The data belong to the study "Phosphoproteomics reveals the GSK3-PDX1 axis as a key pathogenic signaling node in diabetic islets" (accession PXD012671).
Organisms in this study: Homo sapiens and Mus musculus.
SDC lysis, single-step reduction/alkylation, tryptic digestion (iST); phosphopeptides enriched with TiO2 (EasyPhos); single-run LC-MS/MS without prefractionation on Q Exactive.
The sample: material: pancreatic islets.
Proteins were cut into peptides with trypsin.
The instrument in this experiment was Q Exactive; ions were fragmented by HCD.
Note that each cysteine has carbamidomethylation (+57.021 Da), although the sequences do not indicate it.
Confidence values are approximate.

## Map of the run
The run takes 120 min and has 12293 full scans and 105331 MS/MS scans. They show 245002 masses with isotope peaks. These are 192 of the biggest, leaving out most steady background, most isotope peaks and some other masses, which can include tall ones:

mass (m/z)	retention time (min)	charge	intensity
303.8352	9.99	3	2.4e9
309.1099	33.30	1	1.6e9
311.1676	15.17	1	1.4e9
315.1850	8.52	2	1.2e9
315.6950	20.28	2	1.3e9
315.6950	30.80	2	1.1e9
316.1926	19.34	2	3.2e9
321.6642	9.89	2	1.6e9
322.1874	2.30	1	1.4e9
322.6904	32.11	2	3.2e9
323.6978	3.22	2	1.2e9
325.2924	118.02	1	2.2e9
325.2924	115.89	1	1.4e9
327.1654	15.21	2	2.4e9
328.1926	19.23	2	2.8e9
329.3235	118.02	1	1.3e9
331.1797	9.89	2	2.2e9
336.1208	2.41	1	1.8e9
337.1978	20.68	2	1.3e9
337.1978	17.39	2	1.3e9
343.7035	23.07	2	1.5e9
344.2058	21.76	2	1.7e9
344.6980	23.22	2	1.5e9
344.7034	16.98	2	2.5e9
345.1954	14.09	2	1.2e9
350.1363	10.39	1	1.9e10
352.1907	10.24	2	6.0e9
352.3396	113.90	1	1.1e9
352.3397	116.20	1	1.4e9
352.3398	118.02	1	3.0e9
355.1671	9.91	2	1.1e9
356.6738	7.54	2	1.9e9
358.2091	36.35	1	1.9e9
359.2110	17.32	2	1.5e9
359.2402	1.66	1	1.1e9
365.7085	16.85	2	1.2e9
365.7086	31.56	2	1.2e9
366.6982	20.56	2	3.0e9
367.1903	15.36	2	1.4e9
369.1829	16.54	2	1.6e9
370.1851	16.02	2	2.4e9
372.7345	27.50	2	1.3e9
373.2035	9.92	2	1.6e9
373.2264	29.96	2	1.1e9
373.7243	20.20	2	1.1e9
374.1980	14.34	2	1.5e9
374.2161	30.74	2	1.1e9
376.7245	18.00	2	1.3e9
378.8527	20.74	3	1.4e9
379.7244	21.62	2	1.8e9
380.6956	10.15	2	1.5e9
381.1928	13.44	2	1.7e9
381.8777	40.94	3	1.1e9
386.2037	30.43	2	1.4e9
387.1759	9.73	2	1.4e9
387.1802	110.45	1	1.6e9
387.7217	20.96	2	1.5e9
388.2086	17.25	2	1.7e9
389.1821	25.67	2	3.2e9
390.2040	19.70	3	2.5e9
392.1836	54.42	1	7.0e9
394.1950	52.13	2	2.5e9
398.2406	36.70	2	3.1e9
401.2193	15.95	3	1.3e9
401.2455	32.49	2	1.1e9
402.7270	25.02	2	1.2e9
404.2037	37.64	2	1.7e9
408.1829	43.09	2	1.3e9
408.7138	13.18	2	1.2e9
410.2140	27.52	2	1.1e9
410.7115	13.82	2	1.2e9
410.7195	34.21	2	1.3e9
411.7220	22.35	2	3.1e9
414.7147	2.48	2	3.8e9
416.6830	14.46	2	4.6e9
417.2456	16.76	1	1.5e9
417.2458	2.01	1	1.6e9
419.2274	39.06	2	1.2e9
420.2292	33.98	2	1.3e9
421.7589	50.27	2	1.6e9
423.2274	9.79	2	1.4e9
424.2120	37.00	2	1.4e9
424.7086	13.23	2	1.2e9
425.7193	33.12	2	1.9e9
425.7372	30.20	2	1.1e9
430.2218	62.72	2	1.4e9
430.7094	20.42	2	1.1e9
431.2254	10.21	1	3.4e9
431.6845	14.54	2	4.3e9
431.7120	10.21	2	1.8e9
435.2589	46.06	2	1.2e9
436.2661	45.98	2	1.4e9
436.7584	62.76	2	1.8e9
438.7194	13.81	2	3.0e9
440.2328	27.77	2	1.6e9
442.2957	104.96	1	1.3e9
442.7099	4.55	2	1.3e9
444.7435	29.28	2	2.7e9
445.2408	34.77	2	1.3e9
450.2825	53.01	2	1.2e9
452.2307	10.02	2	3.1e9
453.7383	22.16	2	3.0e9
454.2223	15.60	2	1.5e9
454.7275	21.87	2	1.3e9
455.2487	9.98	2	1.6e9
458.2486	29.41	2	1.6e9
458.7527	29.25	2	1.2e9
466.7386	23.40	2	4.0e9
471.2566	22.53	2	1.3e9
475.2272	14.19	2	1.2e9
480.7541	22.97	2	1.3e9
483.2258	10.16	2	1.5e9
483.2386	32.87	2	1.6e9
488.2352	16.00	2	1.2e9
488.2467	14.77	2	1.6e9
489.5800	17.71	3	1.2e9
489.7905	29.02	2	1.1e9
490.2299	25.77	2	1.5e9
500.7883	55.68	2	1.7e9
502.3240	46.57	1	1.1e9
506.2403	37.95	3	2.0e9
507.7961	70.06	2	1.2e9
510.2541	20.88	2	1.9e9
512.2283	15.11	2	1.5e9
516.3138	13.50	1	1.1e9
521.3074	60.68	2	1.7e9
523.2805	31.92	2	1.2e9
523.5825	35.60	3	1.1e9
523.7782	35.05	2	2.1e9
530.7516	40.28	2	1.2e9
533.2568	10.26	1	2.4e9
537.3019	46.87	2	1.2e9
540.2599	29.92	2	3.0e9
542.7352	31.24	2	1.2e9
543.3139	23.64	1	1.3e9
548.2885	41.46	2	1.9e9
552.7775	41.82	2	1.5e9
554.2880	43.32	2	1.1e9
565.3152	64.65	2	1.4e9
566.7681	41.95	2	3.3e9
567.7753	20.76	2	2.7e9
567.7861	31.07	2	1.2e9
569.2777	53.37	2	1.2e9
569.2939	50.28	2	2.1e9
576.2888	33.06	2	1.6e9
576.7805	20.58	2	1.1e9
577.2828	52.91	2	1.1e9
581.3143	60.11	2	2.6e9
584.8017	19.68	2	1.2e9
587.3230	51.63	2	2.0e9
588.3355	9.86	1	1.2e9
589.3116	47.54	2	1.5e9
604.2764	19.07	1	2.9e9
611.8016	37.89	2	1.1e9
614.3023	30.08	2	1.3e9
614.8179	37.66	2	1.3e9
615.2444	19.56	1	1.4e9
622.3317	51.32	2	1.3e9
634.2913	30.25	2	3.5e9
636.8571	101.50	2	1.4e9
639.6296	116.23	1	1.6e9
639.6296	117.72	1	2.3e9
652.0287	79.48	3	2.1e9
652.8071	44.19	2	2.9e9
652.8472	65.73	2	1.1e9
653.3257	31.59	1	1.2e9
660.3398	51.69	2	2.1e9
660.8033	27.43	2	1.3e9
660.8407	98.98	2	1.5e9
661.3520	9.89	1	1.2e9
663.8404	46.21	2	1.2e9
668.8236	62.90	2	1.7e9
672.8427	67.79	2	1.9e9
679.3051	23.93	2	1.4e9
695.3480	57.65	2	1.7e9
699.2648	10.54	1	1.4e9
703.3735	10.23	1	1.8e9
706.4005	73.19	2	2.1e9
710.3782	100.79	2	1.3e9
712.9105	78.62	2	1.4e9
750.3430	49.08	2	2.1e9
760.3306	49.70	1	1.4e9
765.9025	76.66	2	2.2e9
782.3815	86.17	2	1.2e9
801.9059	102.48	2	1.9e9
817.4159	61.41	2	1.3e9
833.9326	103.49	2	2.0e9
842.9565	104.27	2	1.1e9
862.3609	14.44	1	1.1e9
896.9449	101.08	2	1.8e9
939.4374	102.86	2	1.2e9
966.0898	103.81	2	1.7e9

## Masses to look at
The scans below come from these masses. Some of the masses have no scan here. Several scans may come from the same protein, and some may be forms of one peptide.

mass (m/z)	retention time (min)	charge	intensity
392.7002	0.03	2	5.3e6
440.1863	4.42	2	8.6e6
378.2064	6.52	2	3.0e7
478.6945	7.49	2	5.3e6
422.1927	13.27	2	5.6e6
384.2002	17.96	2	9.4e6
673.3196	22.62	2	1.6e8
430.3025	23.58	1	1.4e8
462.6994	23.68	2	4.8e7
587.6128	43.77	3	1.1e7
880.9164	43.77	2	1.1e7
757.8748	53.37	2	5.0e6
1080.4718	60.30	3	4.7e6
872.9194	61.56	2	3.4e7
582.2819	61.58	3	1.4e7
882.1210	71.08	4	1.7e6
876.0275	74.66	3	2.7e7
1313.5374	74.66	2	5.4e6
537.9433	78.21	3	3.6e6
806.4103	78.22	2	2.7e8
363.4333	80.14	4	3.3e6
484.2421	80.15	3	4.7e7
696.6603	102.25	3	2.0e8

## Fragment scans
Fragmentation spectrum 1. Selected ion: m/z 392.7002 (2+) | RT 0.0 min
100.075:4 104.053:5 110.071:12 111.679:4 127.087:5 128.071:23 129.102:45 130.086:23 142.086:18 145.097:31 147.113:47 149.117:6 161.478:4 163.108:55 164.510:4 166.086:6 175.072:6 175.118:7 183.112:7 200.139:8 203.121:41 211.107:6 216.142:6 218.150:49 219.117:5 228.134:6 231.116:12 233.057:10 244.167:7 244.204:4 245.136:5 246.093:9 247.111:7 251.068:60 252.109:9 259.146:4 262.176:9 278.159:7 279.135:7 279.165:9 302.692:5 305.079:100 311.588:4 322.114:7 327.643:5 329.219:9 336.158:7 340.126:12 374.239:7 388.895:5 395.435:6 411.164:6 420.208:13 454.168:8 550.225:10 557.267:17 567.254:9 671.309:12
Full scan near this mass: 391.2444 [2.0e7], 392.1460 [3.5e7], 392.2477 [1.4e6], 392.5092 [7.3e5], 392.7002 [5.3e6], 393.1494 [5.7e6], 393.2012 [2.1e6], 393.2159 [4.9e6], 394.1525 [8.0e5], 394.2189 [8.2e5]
Proposed sequence: INHSDAK (confidence 98%)
Peak labels:
y1 147.113
y2 218.150
y4 420.208
y5 557.267
y5²⁺ 279.135
y6 671.309
y6²⁺ 336.158
b2 228.134
b5 567.254
y1-H2O 129.102
y1-NH3 130.086
y6-NH3²⁺ 327.643
b2-NH3 211.107
b5-NH3 550.225
a2 200.139
HSD-H2O internal 322.114
HSD internal 340.126
HSDA internal 411.164
NHSD internal 454.168
immonium H 110.071

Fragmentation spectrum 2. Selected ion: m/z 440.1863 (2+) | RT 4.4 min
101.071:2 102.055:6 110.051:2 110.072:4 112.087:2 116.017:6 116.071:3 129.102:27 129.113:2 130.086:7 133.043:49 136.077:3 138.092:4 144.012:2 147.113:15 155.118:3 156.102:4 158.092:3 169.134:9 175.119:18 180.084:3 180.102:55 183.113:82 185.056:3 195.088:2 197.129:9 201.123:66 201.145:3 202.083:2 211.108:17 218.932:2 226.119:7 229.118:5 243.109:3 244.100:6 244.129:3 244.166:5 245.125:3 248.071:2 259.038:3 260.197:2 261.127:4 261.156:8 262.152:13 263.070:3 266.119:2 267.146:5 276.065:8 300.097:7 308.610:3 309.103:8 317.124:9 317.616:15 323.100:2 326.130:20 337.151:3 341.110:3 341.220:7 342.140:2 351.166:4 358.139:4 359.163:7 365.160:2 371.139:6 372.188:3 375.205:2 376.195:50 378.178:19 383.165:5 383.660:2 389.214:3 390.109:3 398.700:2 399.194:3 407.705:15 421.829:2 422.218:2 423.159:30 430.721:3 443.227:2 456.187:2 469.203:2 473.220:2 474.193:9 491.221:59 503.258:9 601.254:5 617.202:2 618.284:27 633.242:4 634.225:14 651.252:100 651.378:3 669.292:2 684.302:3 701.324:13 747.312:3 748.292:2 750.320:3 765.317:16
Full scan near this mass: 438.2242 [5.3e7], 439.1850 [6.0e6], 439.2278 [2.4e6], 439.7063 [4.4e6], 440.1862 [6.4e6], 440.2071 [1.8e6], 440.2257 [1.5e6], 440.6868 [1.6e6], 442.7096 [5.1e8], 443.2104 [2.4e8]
Proposed sequence: EVCDNSR (confidence 99%)
Peak labels:
y1 175.119
y2 262.152
y3 376.195
y4 491.221
y5 651.252
y5²⁺ 326.130
y6 750.320
b2 229.118
y1-NH3 158.092
y2-NH3 245.125
y4-NH3 474.193
y5-H2O 633.242
y5-NH3 634.225
y5-H2O²⁺ 317.124
y5-NH3²⁺ 317.616
b2-H2O 211.108
b3-H2O 371.139
a1 102.055
a2 201.123
NS internal 202.083
CD-CO internal 248.071
CD internal 276.065
CDN internal 390.109
immonium R-NH3 112.087
immonium R 129.113
immonium C(cam) 133.043

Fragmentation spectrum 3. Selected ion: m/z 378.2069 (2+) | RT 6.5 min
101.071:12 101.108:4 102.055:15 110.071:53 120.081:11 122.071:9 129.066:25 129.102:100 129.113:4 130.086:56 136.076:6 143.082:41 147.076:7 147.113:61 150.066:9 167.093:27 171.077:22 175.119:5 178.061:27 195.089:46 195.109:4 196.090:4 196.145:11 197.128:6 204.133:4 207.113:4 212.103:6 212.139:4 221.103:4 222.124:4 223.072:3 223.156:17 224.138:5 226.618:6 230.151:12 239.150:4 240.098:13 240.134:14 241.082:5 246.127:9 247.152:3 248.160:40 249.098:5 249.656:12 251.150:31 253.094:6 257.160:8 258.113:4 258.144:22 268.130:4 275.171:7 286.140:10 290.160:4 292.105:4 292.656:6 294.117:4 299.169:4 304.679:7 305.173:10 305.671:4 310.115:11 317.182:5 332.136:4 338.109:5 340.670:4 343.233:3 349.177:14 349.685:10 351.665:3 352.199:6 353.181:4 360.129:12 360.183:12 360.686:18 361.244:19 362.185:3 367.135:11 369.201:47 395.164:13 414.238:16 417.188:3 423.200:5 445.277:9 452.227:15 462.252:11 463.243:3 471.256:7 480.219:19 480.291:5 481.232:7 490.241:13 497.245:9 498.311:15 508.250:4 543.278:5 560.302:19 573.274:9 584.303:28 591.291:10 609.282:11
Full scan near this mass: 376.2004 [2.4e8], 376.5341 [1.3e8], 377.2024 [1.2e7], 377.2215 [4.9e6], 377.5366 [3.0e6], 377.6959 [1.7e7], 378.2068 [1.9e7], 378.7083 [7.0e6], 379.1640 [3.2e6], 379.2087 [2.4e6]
Proposed sequence: GEAHLTK (confidence 80%)
Peak labels:
y1 147.113
y2 248.160
y3 361.244
y4 498.311
y4²⁺ 249.656
b3 258.113
b4 395.164
b5 508.250
y1-H2O 129.102
y1-NH3 130.086
y2-H2O 230.151
y3-H2O 343.233
y4-H2O 480.291
b3-H2O 240.098
b5-H2O 490.241
b6-H2O 591.291
p-H2O²⁺ 369.201
HLT internal 352.199
immonium K 101.108
immonium E 102.055
immonium H 110.071

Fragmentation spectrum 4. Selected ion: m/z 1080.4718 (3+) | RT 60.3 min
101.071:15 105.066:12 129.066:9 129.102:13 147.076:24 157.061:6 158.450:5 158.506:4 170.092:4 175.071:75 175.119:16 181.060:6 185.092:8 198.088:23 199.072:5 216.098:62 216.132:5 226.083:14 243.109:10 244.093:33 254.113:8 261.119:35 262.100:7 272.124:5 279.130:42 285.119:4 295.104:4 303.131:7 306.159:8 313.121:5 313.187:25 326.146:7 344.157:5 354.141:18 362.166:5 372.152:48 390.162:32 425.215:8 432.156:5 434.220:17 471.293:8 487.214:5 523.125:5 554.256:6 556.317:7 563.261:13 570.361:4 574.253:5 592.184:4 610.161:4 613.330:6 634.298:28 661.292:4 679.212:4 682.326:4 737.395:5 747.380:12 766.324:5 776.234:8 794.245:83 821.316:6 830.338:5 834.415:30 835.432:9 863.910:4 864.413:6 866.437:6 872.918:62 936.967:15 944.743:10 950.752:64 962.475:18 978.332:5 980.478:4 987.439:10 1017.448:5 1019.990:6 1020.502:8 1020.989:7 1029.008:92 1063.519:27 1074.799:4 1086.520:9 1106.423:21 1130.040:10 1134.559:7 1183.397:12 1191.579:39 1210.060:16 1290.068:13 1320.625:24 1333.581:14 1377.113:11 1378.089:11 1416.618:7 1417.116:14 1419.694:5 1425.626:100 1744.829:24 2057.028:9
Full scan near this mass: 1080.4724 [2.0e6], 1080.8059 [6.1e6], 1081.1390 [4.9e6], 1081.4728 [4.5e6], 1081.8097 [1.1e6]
Proposed sequence: SSSQPSSCCSDPSKPGGNVEGATQSLAEQMR (confidence 99%)
Peak labels:
y1 175.119
y2 306.159
y3 434.220
y4 563.261
y5 634.298
y6 747.380
y7 834.415
y8 962.475
y9 1063.519
y10 1134.559
y11 1191.579
y12 1320.625
y13 1419.694
y17 1744.829
y17²⁺ 872.918
y18²⁺ 936.967
y19²⁺ 980.478
y20 2057.028
y20²⁺ 1029.008
y21²⁺ 1086.520
y22²⁺ 1130.040
y23²⁺ 1210.060
y24²⁺ 1290.068
y25²⁺ 1333.581
y26²⁺ 1377.113
y27²⁺ 1425.626
b2 175.071
b3 262.100
b4 390.162
b5 487.214
b6 574.253
b8 821.316
b11 1183.397
y17-H2O²⁺ 863.910
y17-NH3²⁺ 864.413
y20-NH3²⁺ 1020.502
y27-H2O²⁺ 1416.618
y27-NH3²⁺ 1417.116
b2-H2O 157.061
b3-H2O 244.093
b4-H2O 372.152
a2 147.076
a4 362.166
p-NH3³⁺ 1074.799
GA internal 129.066
PS internal 185.092
SQ-H2O internal 198.088
SQ internal 216.098
SK internal 216.132
PSS-H2O internal 254.113
PSS internal 272.124
SSQ-H2O internal 285.119
SSQ internal 303.131
PSK internal 313.187
PGGN internal 326.146
PGGNV internal 425.215
PSSC internal 432.156
CCSD internal 523.125
PGGNVE internal 554.256
PSSCC internal 592.184
immonium Q 101.071

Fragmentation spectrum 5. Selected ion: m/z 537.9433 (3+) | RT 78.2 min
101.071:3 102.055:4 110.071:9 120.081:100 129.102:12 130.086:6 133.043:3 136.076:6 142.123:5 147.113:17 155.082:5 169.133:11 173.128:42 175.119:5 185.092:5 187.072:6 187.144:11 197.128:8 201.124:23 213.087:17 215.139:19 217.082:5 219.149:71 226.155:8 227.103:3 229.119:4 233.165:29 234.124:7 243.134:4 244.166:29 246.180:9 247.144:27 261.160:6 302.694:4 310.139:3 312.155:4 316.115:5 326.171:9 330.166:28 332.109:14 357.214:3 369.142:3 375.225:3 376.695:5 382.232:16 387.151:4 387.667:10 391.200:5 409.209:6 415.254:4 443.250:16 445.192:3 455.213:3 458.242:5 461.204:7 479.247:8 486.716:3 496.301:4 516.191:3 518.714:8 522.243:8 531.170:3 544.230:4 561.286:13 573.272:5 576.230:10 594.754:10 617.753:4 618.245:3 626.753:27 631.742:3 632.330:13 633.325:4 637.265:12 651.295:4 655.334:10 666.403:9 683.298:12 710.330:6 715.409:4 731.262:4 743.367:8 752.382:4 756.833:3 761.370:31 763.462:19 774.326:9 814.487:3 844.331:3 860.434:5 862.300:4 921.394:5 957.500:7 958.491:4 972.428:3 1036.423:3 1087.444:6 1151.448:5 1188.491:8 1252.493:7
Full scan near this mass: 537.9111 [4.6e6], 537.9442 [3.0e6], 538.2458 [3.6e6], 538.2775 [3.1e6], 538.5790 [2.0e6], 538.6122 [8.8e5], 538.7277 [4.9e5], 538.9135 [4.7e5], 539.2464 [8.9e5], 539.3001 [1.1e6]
Proposed sequence: TVEIPDPVEAGEEVK (confidence 99%)
Peak labels:
y1 147.113
y2 246.180
y3 375.225
y5 561.286
y6 632.330
y7 761.370
y8 860.434
y9 957.500
y9²⁺ 479.247
b2 201.124
b3 330.166
b4 443.250
b6 655.334
b7 752.382
y1-H2O 129.102
y1-NH3 130.086
y3-H2O 357.214
y7-H2O 743.367
y12-NH3²⁺ 633.325
b3-H2O 312.155
a2 173.128
a4 415.254
PDP internal 310.139
GEE internal 316.115
IPD internal 326.171
EAGE internal 387.151
PDPV internal 409.209
EIPD internal 455.213
immonium E 102.055
Probably co-isolated: VFITDDFHDMM[+15.9949]PK/3 at m/z 537.91, with y2 244.166, b2 247.144, y3 391.200, y4 522.243, y5 637.265, y6 774.326, y7 921.394, y8 1036.423, y9 1151.448, y10 1252.493

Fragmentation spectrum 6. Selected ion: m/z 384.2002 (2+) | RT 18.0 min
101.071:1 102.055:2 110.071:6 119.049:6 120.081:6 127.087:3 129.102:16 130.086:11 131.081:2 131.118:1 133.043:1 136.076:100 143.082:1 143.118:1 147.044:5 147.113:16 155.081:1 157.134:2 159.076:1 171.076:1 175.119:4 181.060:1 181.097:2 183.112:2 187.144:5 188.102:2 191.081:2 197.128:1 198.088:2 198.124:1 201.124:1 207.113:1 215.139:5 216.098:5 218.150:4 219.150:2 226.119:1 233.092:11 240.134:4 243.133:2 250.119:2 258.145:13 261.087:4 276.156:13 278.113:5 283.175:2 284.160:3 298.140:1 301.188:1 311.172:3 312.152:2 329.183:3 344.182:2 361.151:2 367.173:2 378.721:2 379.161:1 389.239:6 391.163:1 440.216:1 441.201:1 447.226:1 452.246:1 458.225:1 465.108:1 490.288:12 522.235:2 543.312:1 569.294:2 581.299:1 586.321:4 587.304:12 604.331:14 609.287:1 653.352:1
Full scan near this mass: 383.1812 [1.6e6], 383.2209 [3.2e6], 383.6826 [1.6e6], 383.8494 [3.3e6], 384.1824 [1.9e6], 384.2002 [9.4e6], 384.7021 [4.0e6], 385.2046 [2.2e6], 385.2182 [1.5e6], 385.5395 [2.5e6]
Proposed sequence: TGVAEYK (confidence 55%)
Peak labels:
y1 147.113
b2 159.076
b3 258.145
b4 329.183
b5 458.225
y1-H2O 129.102
y1-NH3 130.086
b3-H2O 240.134
b4-H2O 311.172
b5-H2O 440.216
a2 131.081
a4 301.188
immonium E 102.055
immonium Y 136.076

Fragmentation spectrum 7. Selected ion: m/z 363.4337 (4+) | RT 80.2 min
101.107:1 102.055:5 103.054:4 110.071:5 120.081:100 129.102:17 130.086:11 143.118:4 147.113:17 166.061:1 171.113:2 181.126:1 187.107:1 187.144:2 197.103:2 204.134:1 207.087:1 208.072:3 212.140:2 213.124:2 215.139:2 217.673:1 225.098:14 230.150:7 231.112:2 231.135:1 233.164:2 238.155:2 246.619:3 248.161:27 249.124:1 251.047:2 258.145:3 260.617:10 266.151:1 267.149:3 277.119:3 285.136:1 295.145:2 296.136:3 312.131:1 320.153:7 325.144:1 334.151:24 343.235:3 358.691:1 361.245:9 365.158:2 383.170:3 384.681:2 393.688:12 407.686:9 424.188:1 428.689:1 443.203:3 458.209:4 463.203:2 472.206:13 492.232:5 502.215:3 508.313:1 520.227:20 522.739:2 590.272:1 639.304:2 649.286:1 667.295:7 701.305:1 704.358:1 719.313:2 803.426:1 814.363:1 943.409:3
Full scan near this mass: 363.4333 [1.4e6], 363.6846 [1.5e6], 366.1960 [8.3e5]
Proposed sequence: SHSAHFFEFLTK (confidence 99%)
Peak labels:
y1 147.113
y2 248.161
y3 361.245
y3²⁺ 181.126
y4 508.313
b2 225.098
b3 312.131
b4 383.170
b5 520.227
b5²⁺ 260.617
b6 667.295
b6²⁺ 334.151
b7 814.363
b7²⁺ 407.686
b8 943.409
b8²⁺ 472.206
y1-H2O 129.102
y1-NH3 130.086
y2-H2O 230.150
y2-NH3 231.135
y3-H2O 343.235
b2-H2O 207.087
b4-H2O 365.158
b5-H2O 502.215
b6-H2O 649.286
b6-H2O²⁺ 325.144
b8-H2O²⁺ 463.203
a2 197.103
a5 492.232
a6 639.304
LT-CO internal 187.144
LT internal 215.139
FE-CO internal 249.124
FF-CO internal 267.149
FE internal 277.119
HF internal 285.136
FF internal 295.145
HSA internal 296.136
FFE internal 424.188
SAHF internal 443.203
immonium K 101.107
immonium E 102.055
immonium H 110.071
immonium F 120.081

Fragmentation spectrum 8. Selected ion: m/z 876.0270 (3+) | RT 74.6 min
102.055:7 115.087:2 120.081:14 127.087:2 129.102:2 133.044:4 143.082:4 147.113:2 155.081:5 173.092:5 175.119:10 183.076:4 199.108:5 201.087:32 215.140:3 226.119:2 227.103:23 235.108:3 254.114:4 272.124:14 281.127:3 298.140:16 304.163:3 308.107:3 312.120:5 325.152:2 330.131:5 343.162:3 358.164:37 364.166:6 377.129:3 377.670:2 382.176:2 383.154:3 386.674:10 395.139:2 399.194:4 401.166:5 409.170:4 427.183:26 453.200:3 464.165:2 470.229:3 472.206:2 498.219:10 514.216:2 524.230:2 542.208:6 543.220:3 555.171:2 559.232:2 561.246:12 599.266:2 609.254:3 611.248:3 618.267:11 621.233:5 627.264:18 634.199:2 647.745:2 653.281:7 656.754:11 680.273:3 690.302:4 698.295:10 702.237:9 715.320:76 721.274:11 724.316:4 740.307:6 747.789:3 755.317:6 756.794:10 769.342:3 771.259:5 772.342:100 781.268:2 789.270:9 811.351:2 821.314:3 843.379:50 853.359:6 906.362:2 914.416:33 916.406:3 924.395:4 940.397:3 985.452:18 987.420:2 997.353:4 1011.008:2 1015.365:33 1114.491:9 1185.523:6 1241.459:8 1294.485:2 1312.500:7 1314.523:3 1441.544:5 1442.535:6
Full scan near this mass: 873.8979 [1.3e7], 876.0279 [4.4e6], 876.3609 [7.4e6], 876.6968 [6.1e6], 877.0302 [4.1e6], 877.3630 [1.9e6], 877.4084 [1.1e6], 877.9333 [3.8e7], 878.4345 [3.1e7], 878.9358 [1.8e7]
Proposed sequence: FSFCCSPEPEAEAEAAAGPGPCER (confidence 99%)
Peak labels:
y1 175.119
y2 304.163
y4 561.246
y4²⁺ 281.127
y5 618.267
y6 715.320
y6²⁺ 358.164
y7 772.342
y7²⁺ 386.674
y8 843.379
y9 914.416
y10 985.452
y11 1114.491
y12 1185.523
b2 235.108
b3 382.176
b4 542.208
b5 702.237
b6 789.270
b8 1015.365
b10 1241.459
b11 1312.500
b12 1441.544
y4-H2O²⁺ 272.124
y6-NH3 698.295
y7-NH3 755.317
y7-H2O²⁺ 377.670
b3-H2O 364.166
b6-H2O 771.259
b8-H2O 997.353
b11-H2O 1294.485
a4 514.216
AA-CO internal 115.087
GP-CO internal 127.087
AA internal 143.082
GP internal 155.081
EA-CO internal 173.092
EA-H2O internal 183.076
PE-CO internal 199.108
EA internal 201.087
AGP internal 226.119
PE internal 227.103
PEA internal 298.140
FC internal 308.107
EAE-H2O internal 312.120
EAE internal 330.131
AEAA internal 343.162
SFC-H2O internal 377.129
SFC internal 395.139
EAEA internal 401.166
EPEA internal 427.183
PEPE internal 453.200
PEAEA internal 498.219
SFCC internal 555.171
PEAEAE internal 627.264
PEPEAE internal 653.281
immonium E 102.055
immonium F 120.081
immonium C(cam) 133.044
b12 M+1 1442.535

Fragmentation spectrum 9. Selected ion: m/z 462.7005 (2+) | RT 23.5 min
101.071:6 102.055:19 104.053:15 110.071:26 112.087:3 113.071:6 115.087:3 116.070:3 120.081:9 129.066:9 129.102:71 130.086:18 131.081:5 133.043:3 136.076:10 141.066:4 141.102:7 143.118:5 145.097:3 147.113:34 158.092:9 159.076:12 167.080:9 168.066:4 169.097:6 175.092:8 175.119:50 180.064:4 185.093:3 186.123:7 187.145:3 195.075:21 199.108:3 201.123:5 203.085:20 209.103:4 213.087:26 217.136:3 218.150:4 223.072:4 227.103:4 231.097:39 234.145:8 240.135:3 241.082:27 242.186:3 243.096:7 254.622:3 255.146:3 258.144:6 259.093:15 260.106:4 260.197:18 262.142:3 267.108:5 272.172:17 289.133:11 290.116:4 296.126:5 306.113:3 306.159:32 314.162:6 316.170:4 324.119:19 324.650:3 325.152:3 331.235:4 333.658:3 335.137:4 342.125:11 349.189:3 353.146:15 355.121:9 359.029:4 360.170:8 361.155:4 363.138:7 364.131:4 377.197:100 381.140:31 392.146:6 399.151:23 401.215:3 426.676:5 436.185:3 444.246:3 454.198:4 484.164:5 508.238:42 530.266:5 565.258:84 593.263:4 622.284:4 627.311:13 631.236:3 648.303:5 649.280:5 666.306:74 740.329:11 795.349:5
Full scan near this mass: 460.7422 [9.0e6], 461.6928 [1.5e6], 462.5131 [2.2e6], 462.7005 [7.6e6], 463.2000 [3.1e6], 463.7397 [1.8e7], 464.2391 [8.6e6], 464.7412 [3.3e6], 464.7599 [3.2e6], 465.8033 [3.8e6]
Proposed sequence: EETGMAMR (confidence 99%)
Peak labels:
y1 175.119
y2 306.159
y3 377.197
y4 508.238
y4²⁺ 254.622
y5 565.258
y6 666.306
y6²⁺ 333.658
y7 795.349
b2 259.093
y1-NH3 158.092
y2-NH3 289.133
y3-NH3 360.170
y6-NH3 649.280
y6-H2O²⁺ 324.650
b2-H2O 241.082
b4-H2O 399.151
a1 102.055
a2 231.097
TG-CO internal 131.081
TG-H2O internal 141.066
TG internal 159.076
MA internal 203.085
GMA internal 260.106
TGM internal 290.116
TGMA internal 361.155
immonium M 104.053
immonium R-NH3 112.087

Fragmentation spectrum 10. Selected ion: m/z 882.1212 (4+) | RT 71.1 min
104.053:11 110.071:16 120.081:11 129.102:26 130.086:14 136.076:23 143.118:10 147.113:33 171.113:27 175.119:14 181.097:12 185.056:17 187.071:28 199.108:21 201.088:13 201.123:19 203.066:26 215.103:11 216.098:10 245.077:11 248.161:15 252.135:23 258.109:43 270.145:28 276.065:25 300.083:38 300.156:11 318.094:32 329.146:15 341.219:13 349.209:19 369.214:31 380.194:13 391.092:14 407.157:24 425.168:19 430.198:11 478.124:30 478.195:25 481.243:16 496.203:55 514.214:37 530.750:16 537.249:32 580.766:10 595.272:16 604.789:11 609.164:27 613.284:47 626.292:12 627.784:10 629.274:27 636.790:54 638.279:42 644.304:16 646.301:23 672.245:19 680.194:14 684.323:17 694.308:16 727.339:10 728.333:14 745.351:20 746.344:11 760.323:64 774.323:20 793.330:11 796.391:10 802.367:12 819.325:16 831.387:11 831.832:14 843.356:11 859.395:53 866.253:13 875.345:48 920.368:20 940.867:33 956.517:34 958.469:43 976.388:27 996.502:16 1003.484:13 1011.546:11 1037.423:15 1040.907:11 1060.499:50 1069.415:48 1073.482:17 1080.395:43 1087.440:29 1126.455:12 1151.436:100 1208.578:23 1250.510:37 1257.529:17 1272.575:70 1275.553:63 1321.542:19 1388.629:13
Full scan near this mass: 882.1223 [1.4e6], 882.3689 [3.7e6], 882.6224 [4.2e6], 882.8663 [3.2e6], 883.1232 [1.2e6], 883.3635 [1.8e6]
Proposed sequence: IEHTYTGGVDSDLGEAMSDCDPDGPLM[+15.9949]CHTTK (confidence 99%)
Peak labels:
y1 147.113
y2 248.161
y3 349.209
y5 646.301
y6 793.330
y8 1003.484
y9 1060.499
y9²⁺ 530.750
y11 1272.575
y11²⁺ 636.790
y12²⁺ 694.308
y13²⁺ 774.323
y14²⁺ 831.832
y15²⁺ 875.345
y16²⁺ 940.867
y17²⁺ 976.388
y18²⁺ 1040.907
y19²⁺ 1069.415
b3 380.194
b4 481.243
b5 644.304
b6 745.351
b7 802.367
b8 859.395
b8²⁺ 430.198
b9 958.469
b10 1073.482
b10²⁺ 537.249
b11²⁺ 580.766
b12 1275.553
b12²⁺ 638.279
b13 1388.629
y1-H2O 129.102
y1-NH3 130.086
y5-NH3 629.274
y11-CH4SO 1208.578
y11-CH4SO²⁺ 604.789
y11-H2O²⁺ 627.784
y19-CH4SO²⁺ 1037.423
b5-H2O 626.292
b6-H2O 727.339
b12-H2O 1257.529
LG-CO internal 143.118
LG internal 171.113
DS-H2O internal 185.056
GE internal 187.071
EA internal 201.088
DS internal 203.066
VD internal 215.103
TGG internal 216.098
GEA internal 258.109
DC internal 276.065
DSD-H2O internal 300.083
LGE internal 300.156
DSD internal 318.094
GGVD internal 329.146
DCD internal 391.092
SDCD internal 478.124
immonium M 104.053
immonium H 110.071
immonium Y 136.076

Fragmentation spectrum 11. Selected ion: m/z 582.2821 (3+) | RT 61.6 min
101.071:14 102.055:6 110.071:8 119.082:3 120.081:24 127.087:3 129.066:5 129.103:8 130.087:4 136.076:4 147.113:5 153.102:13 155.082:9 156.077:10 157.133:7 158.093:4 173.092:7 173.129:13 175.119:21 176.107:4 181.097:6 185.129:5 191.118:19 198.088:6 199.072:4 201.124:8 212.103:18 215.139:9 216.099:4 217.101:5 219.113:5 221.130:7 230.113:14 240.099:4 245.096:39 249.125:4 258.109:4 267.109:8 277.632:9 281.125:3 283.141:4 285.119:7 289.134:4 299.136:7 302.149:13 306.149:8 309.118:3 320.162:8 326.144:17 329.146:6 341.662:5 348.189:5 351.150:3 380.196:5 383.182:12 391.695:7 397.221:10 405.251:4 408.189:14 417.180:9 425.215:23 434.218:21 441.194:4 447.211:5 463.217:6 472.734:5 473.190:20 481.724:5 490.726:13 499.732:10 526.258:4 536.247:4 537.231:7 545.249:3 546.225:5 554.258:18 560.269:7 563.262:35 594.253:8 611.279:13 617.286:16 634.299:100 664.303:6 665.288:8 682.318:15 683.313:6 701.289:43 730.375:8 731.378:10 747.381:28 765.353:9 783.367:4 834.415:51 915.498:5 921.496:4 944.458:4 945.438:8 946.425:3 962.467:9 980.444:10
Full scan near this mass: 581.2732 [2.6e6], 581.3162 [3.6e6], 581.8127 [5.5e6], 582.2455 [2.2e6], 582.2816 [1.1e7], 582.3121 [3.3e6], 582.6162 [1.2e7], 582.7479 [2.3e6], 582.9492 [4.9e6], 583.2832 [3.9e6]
Relative to scan 4, this peptide measures about 1494.57 Da lighter. Shared peaks include scan 4's y1, y3, y4, y5, y6, y7 and y8.
Proposed sequence: PGGNVEGATQSLAEQMR (confidence 99%)
Peak labels:
y1 175.119
y3 434.218
y4 563.262
y5 634.299
y6 747.381
y7 834.415
y8 962.467
b2 155.082
b3 212.103
b4 326.144
b5 425.215
b6 554.258
b7 611.279
b8 682.318
b9 783.367
y1-NH3 158.093
y2-NH3 289.134
y4-H2O 545.249
y8-H2O 944.458
y8-NH3 945.438
y8-H2O²⁺ 472.734
b4-NH3 309.118
b5-NH3 408.189
b6-H2O 536.247
b6-NH3 537.231
b7-NH3 594.253
b8-H2O 664.303
b8-NH3 665.288
b9-H2O 765.353
b11-H2O 980.444
a2 127.087
a5 397.221
GA internal 129.066
LA-CO internal 157.133
AT internal 173.092
SL-CO internal 173.129
LA internal 185.129
QS-H2O internal 198.088
SL internal 201.124
QS internal 216.099
TQ internal 230.113
EQ-H2O internal 240.099
EQ internal 258.109
AEQ internal 329.146
immonium Q 101.071
immonium E 102.055

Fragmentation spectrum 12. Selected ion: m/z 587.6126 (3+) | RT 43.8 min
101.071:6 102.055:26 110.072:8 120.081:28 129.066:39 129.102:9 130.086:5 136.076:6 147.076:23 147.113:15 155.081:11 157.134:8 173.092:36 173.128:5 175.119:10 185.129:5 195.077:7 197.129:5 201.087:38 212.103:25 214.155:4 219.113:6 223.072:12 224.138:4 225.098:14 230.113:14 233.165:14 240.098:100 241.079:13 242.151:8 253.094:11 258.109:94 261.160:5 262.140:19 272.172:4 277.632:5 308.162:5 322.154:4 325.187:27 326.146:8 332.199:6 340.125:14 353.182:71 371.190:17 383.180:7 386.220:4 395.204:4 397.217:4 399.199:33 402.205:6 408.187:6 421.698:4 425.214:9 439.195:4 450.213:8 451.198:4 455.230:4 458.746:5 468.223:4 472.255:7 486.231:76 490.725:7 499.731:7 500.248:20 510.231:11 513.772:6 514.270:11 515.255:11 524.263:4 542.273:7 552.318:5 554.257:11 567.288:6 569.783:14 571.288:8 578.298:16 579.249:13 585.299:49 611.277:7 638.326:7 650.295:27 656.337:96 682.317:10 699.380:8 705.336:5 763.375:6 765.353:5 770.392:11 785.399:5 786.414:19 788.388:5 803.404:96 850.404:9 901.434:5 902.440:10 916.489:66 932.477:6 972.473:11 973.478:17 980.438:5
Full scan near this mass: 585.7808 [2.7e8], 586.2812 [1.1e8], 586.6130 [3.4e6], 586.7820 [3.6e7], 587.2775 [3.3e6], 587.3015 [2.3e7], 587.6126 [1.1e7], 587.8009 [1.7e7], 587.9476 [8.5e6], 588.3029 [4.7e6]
Against scan 11, the neutral mass is about 15.99 Da heavier. Recurring here: that scan's b2, b3, b4, b5, b6, b7, b8 and y1. Moved by the same mass: scan 11's y3 to 450.213, y5 to 650.295, y6 to 763.375, y7 to 850.404.
Proposed sequence: PGGNVEGATQSLAEQM[+15.9949]R (confidence 90%)
Peak labels:
y1 175.119
y2 322.154
y3 450.213
y5 650.295
y6 763.375
y7 850.404
b2 155.081
b3 212.103
b4 326.146
b5 425.214
b6 554.257
b7 611.277
b8 682.317
y4-CH4SO 515.255
y6-CH4SO 699.380
y7-CH4SO 786.414
b5-NH3 408.187
b9-H2O 765.353
b11-H2O 980.438
a5 397.217
immonium Q 101.071
immonium E 102.055

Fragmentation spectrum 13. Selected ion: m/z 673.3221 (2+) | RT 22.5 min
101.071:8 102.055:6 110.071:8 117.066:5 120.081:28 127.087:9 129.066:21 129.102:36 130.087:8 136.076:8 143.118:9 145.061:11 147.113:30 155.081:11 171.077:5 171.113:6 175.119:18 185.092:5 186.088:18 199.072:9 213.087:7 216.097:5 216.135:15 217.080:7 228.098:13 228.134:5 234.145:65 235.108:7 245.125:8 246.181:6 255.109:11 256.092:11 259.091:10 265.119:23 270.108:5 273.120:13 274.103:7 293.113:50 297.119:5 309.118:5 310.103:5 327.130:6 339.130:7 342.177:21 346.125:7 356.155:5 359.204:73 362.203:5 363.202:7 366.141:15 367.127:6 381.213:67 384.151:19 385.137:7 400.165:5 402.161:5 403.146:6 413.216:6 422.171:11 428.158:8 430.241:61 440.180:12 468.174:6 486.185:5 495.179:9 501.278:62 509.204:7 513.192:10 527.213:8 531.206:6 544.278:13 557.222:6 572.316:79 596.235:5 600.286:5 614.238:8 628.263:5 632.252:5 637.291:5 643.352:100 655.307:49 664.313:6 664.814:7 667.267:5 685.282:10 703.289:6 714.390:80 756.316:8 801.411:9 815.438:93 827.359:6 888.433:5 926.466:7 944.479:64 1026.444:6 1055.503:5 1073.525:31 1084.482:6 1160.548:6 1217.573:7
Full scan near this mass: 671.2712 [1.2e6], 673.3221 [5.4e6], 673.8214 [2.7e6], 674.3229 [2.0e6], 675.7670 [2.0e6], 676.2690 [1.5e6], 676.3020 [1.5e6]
Proposed sequence: GAGSEETAAAAAPSR (confidence 99%)
Peak labels:
y1 175.119
y3 359.204
y4 430.241
y5 501.278
y6 572.316
y7 643.352
y8 714.390
y9 815.438
y10 944.479
y11 1073.525
y12 1160.548
y13 1217.573
b2 129.066
b3 186.088
b4 273.120
b5 402.161
b6 531.206
b7 632.252
b8 703.289
b13 1084.482
y2-NH3 245.125
y3-NH3 342.177
y4-NH3 413.216
y10-H2O 926.466
y11-H2O 1055.503
y13-H2O²⁺ 600.286
b4-H2O 255.109
b5-H2O 384.151
b6-H2O 513.192
b7-H2O 614.238
b8-H2O 685.282
b9-H2O 756.316
b10-H2O 827.359
a2 101.071
p-H2O²⁺ 664.313
p-NH3²⁺ 664.814
GS-CO internal 117.066
GS internal 145.061
PS internal 185.092
AGS internal 216.097
GSE-H2O internal 256.092
EE internal 259.091
GSE internal 274.103
SEE internal 346.125
GSEE internal 403.146
immonium E 102.055

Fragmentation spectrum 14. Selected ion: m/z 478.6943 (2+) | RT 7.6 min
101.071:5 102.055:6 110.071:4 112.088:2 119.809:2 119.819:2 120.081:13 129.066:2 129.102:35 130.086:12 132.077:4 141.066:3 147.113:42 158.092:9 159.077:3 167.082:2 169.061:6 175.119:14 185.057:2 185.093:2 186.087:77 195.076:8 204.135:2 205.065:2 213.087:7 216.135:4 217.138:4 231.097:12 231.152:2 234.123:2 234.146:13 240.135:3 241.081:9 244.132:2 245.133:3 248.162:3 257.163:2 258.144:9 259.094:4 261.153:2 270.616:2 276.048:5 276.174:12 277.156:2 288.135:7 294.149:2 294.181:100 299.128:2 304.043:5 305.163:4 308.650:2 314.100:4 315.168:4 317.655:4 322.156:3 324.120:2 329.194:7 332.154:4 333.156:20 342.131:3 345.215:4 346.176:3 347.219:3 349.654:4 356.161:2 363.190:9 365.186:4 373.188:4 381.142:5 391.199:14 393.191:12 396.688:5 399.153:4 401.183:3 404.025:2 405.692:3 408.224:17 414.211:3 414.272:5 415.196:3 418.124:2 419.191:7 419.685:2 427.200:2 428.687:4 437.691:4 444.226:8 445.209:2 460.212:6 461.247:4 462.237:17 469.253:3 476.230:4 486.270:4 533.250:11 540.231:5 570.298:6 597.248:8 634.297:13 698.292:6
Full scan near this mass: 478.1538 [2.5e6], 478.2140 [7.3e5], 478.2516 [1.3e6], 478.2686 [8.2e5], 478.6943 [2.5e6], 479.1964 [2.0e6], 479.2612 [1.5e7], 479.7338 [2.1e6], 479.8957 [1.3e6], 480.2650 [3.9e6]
Relative to scan 9, the neutral mass is about 31.99 Da heavier. The peaks in common include that scan's b2 and y1. Moved by the same mass, divided by the ion's charge: scan 9's y4 to 540.231, y4²⁺ to 270.616, y5 to 597.248, y6 to 698.292, y6²⁺ to 349.654.
Proposed sequence: EETGM[+15.9949]AM[+15.9949]R (confidence 90%)
Peak labels:
y1 175.119
y2 322.156
y3 393.191
y4 540.231
y4²⁺ 270.616
y5 597.248
y5²⁺ 299.128
y6 698.292
y6²⁺ 349.654
b2 259.094
y1-NH3 158.092
y3-CH4SO 329.194
y4-CH4SO 476.230
y5-CH4SO 533.250
y6-CH4SO 634.297
y6-CH4SO²⁺ 317.655
b2-H2O 241.081
b3-H2O 342.131
b4-H2O 399.153
a1 102.055
a2 231.097
immonium R-NH3 112.088

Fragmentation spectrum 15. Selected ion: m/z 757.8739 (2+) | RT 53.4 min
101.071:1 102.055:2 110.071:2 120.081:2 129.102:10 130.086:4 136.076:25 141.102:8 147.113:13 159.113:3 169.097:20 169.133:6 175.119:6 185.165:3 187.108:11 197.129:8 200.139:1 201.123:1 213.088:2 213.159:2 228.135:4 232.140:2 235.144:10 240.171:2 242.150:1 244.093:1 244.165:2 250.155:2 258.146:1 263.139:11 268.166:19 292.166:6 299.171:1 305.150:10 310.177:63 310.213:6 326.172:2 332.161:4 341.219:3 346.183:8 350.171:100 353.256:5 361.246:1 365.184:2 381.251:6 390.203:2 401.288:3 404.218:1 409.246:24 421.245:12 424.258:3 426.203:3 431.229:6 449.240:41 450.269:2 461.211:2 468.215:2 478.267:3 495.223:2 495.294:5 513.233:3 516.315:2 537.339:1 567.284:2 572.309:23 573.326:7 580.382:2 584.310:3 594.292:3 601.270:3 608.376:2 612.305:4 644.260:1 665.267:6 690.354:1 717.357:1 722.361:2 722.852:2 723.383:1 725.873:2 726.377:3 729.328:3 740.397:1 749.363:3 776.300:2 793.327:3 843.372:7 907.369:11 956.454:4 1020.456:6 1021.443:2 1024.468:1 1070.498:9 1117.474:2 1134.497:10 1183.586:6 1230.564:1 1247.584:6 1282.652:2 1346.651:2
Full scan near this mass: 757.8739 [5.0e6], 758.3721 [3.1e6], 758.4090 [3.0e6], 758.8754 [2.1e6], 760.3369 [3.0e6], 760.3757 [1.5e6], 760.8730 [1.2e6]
Proposed sequence: APVLNLNQGM[+15.9949]DNGR (confidence 99%)
Peak labels:
y1 175.119
y2 232.140
y3 346.183
y4 461.211
y6 665.267
y7 793.327
y8 907.369
y9 1020.456
y10 1134.497
y11 1247.584
y12 1346.651
y13²⁺ 722.361
b2 169.097
b3 268.166
b4 381.251
b5 495.294
b6 608.376
y6-CH4SO 601.270
y7-CH4SO 729.328
y7-NH3 776.300
y8-CH4SO 843.372
y9-CH4SO 956.454
y10-CH4SO 1070.498
y10-NH3 1117.474
y11-CH4SO 1183.586
y11-NH3 1230.564
y12-CH4SO 1282.652
y13-CH4SO²⁺ 690.354
b3-H2O 250.155
b5-NH3 478.267
a2 141.102
a3 240.171
a4 353.256
a6 580.382
p-CH4SO²⁺ 725.873
p-NH3²⁺ 749.363
PVL internal 310.213
LNL internal 341.219
PVLN internal 424.258
PVLNL internal 537.339
immonium Q 101.071
p-CH4SO²⁺ M+1 726.377

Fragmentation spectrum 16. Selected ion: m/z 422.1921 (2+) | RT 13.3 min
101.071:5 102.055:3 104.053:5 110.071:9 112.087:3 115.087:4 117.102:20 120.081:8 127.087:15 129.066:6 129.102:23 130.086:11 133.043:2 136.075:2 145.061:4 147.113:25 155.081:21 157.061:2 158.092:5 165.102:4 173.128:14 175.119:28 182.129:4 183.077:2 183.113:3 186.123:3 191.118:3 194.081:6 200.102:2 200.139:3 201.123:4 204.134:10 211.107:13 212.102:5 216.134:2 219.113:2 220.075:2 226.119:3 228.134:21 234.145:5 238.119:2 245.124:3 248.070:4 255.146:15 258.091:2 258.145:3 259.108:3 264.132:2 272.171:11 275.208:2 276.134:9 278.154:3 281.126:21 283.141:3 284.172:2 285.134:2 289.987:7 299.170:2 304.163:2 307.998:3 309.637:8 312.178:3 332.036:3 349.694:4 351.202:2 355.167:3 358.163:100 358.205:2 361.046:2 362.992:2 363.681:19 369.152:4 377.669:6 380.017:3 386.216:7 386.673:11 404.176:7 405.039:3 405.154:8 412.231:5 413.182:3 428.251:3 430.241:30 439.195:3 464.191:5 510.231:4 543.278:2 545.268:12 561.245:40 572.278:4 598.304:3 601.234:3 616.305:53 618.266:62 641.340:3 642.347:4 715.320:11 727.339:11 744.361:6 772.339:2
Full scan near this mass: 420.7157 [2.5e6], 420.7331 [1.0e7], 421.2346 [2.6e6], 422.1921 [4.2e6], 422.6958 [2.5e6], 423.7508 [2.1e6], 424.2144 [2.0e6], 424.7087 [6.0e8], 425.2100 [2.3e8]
Against scan 8, this peptide measures about 1782.69 Da lighter. The peaks in common include scan 8's y2, y4, y4²⁺, y5, y6, y6²⁺, y7 and y7²⁺.
Proposed sequence: AGPGPCER (confidence 99%)
Peak labels:
y1 175.119
y2 304.163
y3 464.191
y4 561.245
y4²⁺ 281.126
y5 618.266
y5²⁺ 309.637
y6 715.320
y6²⁺ 358.163
y7 772.339
y7²⁺ 386.673
b2 129.066
b3 226.119
b4 283.141
y1-NH3 158.092
y5-NH3 601.234
y7-H2O²⁺ 377.669
a2 101.071
a4 255.146
GPG internal 212.102
immonium E 102.055
immonium R-NH3 112.087
immonium C(cam) 133.043

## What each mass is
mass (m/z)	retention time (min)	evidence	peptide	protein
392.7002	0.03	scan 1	INHSDAK	FAM3B
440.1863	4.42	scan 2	EVCDNSR	STBD1
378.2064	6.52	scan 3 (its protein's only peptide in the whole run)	GEAHLTK (uncertain)	Pcdh10, if the peptide is right (rests on one peptide)
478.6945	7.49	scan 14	EETGM[+15.9949]AM[+15.9949]R	TGM2
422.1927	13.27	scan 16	AGPGPCER	SQSTM1
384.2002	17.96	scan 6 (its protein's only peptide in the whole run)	TGVAEYK (uncertain)	CENPI, if the peptide is right (rests on one peptide)
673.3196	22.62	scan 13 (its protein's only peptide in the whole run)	GAGSEETAAAAAPSR	AP3B2 (rests on one peptide)
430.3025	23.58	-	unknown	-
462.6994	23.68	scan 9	EETGMAMR	TGM2
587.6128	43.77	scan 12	PGGNVEGATQSLAEQM[+15.9949]R	SQSTM1
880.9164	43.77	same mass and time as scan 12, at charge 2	PGGNVEGATQSLAEQM[+15.9949]R	SQSTM1
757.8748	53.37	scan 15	APVLNLNQGM[+15.9949]DNGR	STBD1
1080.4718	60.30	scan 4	SSSQPSSCCSDPSKPGGNVEGATQSLAEQMR	SQSTM1
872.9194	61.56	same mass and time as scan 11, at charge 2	PGGNVEGATQSLAEQMR	SQSTM1
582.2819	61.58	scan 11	PGGNVEGATQSLAEQMR	SQSTM1
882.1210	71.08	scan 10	IEHTYTGGVDSDLGEAMSDCDPDGPLM[+15.9949]CHTTK	EFTUD2
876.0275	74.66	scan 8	FSFCCSPEPEAEAEAAAGPGPCER	SQSTM1
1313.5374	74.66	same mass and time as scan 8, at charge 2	FSFCCSPEPEAEAEAAAGPGPCER	SQSTM1
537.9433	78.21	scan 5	TVEIPDPVEAGEEVK	TGM2
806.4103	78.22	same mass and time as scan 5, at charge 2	TVEIPDPVEAGEEVK	TGM2
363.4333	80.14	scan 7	SHSAHFFEFLTK	DDT (or a close relative)
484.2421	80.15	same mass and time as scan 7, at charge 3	SHSAHFFEFLTK	DDT (or a close relative)
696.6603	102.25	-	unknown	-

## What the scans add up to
- Scans 2 and 15: 2 peptides of Starch-binding domain-containing protein 1 (STBD1, O95210). These scans cover residues 106-112 and 223-236 of its 358 residues.
- Scans 4, 8, 11, 12 and 16: 4 peptides of Sequestosome-1 (SQSTM1, Q13501). These scans cover residues 23-46 and 282-312 of its 440 residues.
- Scans 5, 9 and 14: 2 peptides of Protein-glutamine gamma-glutamyltransferase 2 (TGM2, P21980). These scans cover residues 469-476 and 635-649 of its 687 residues.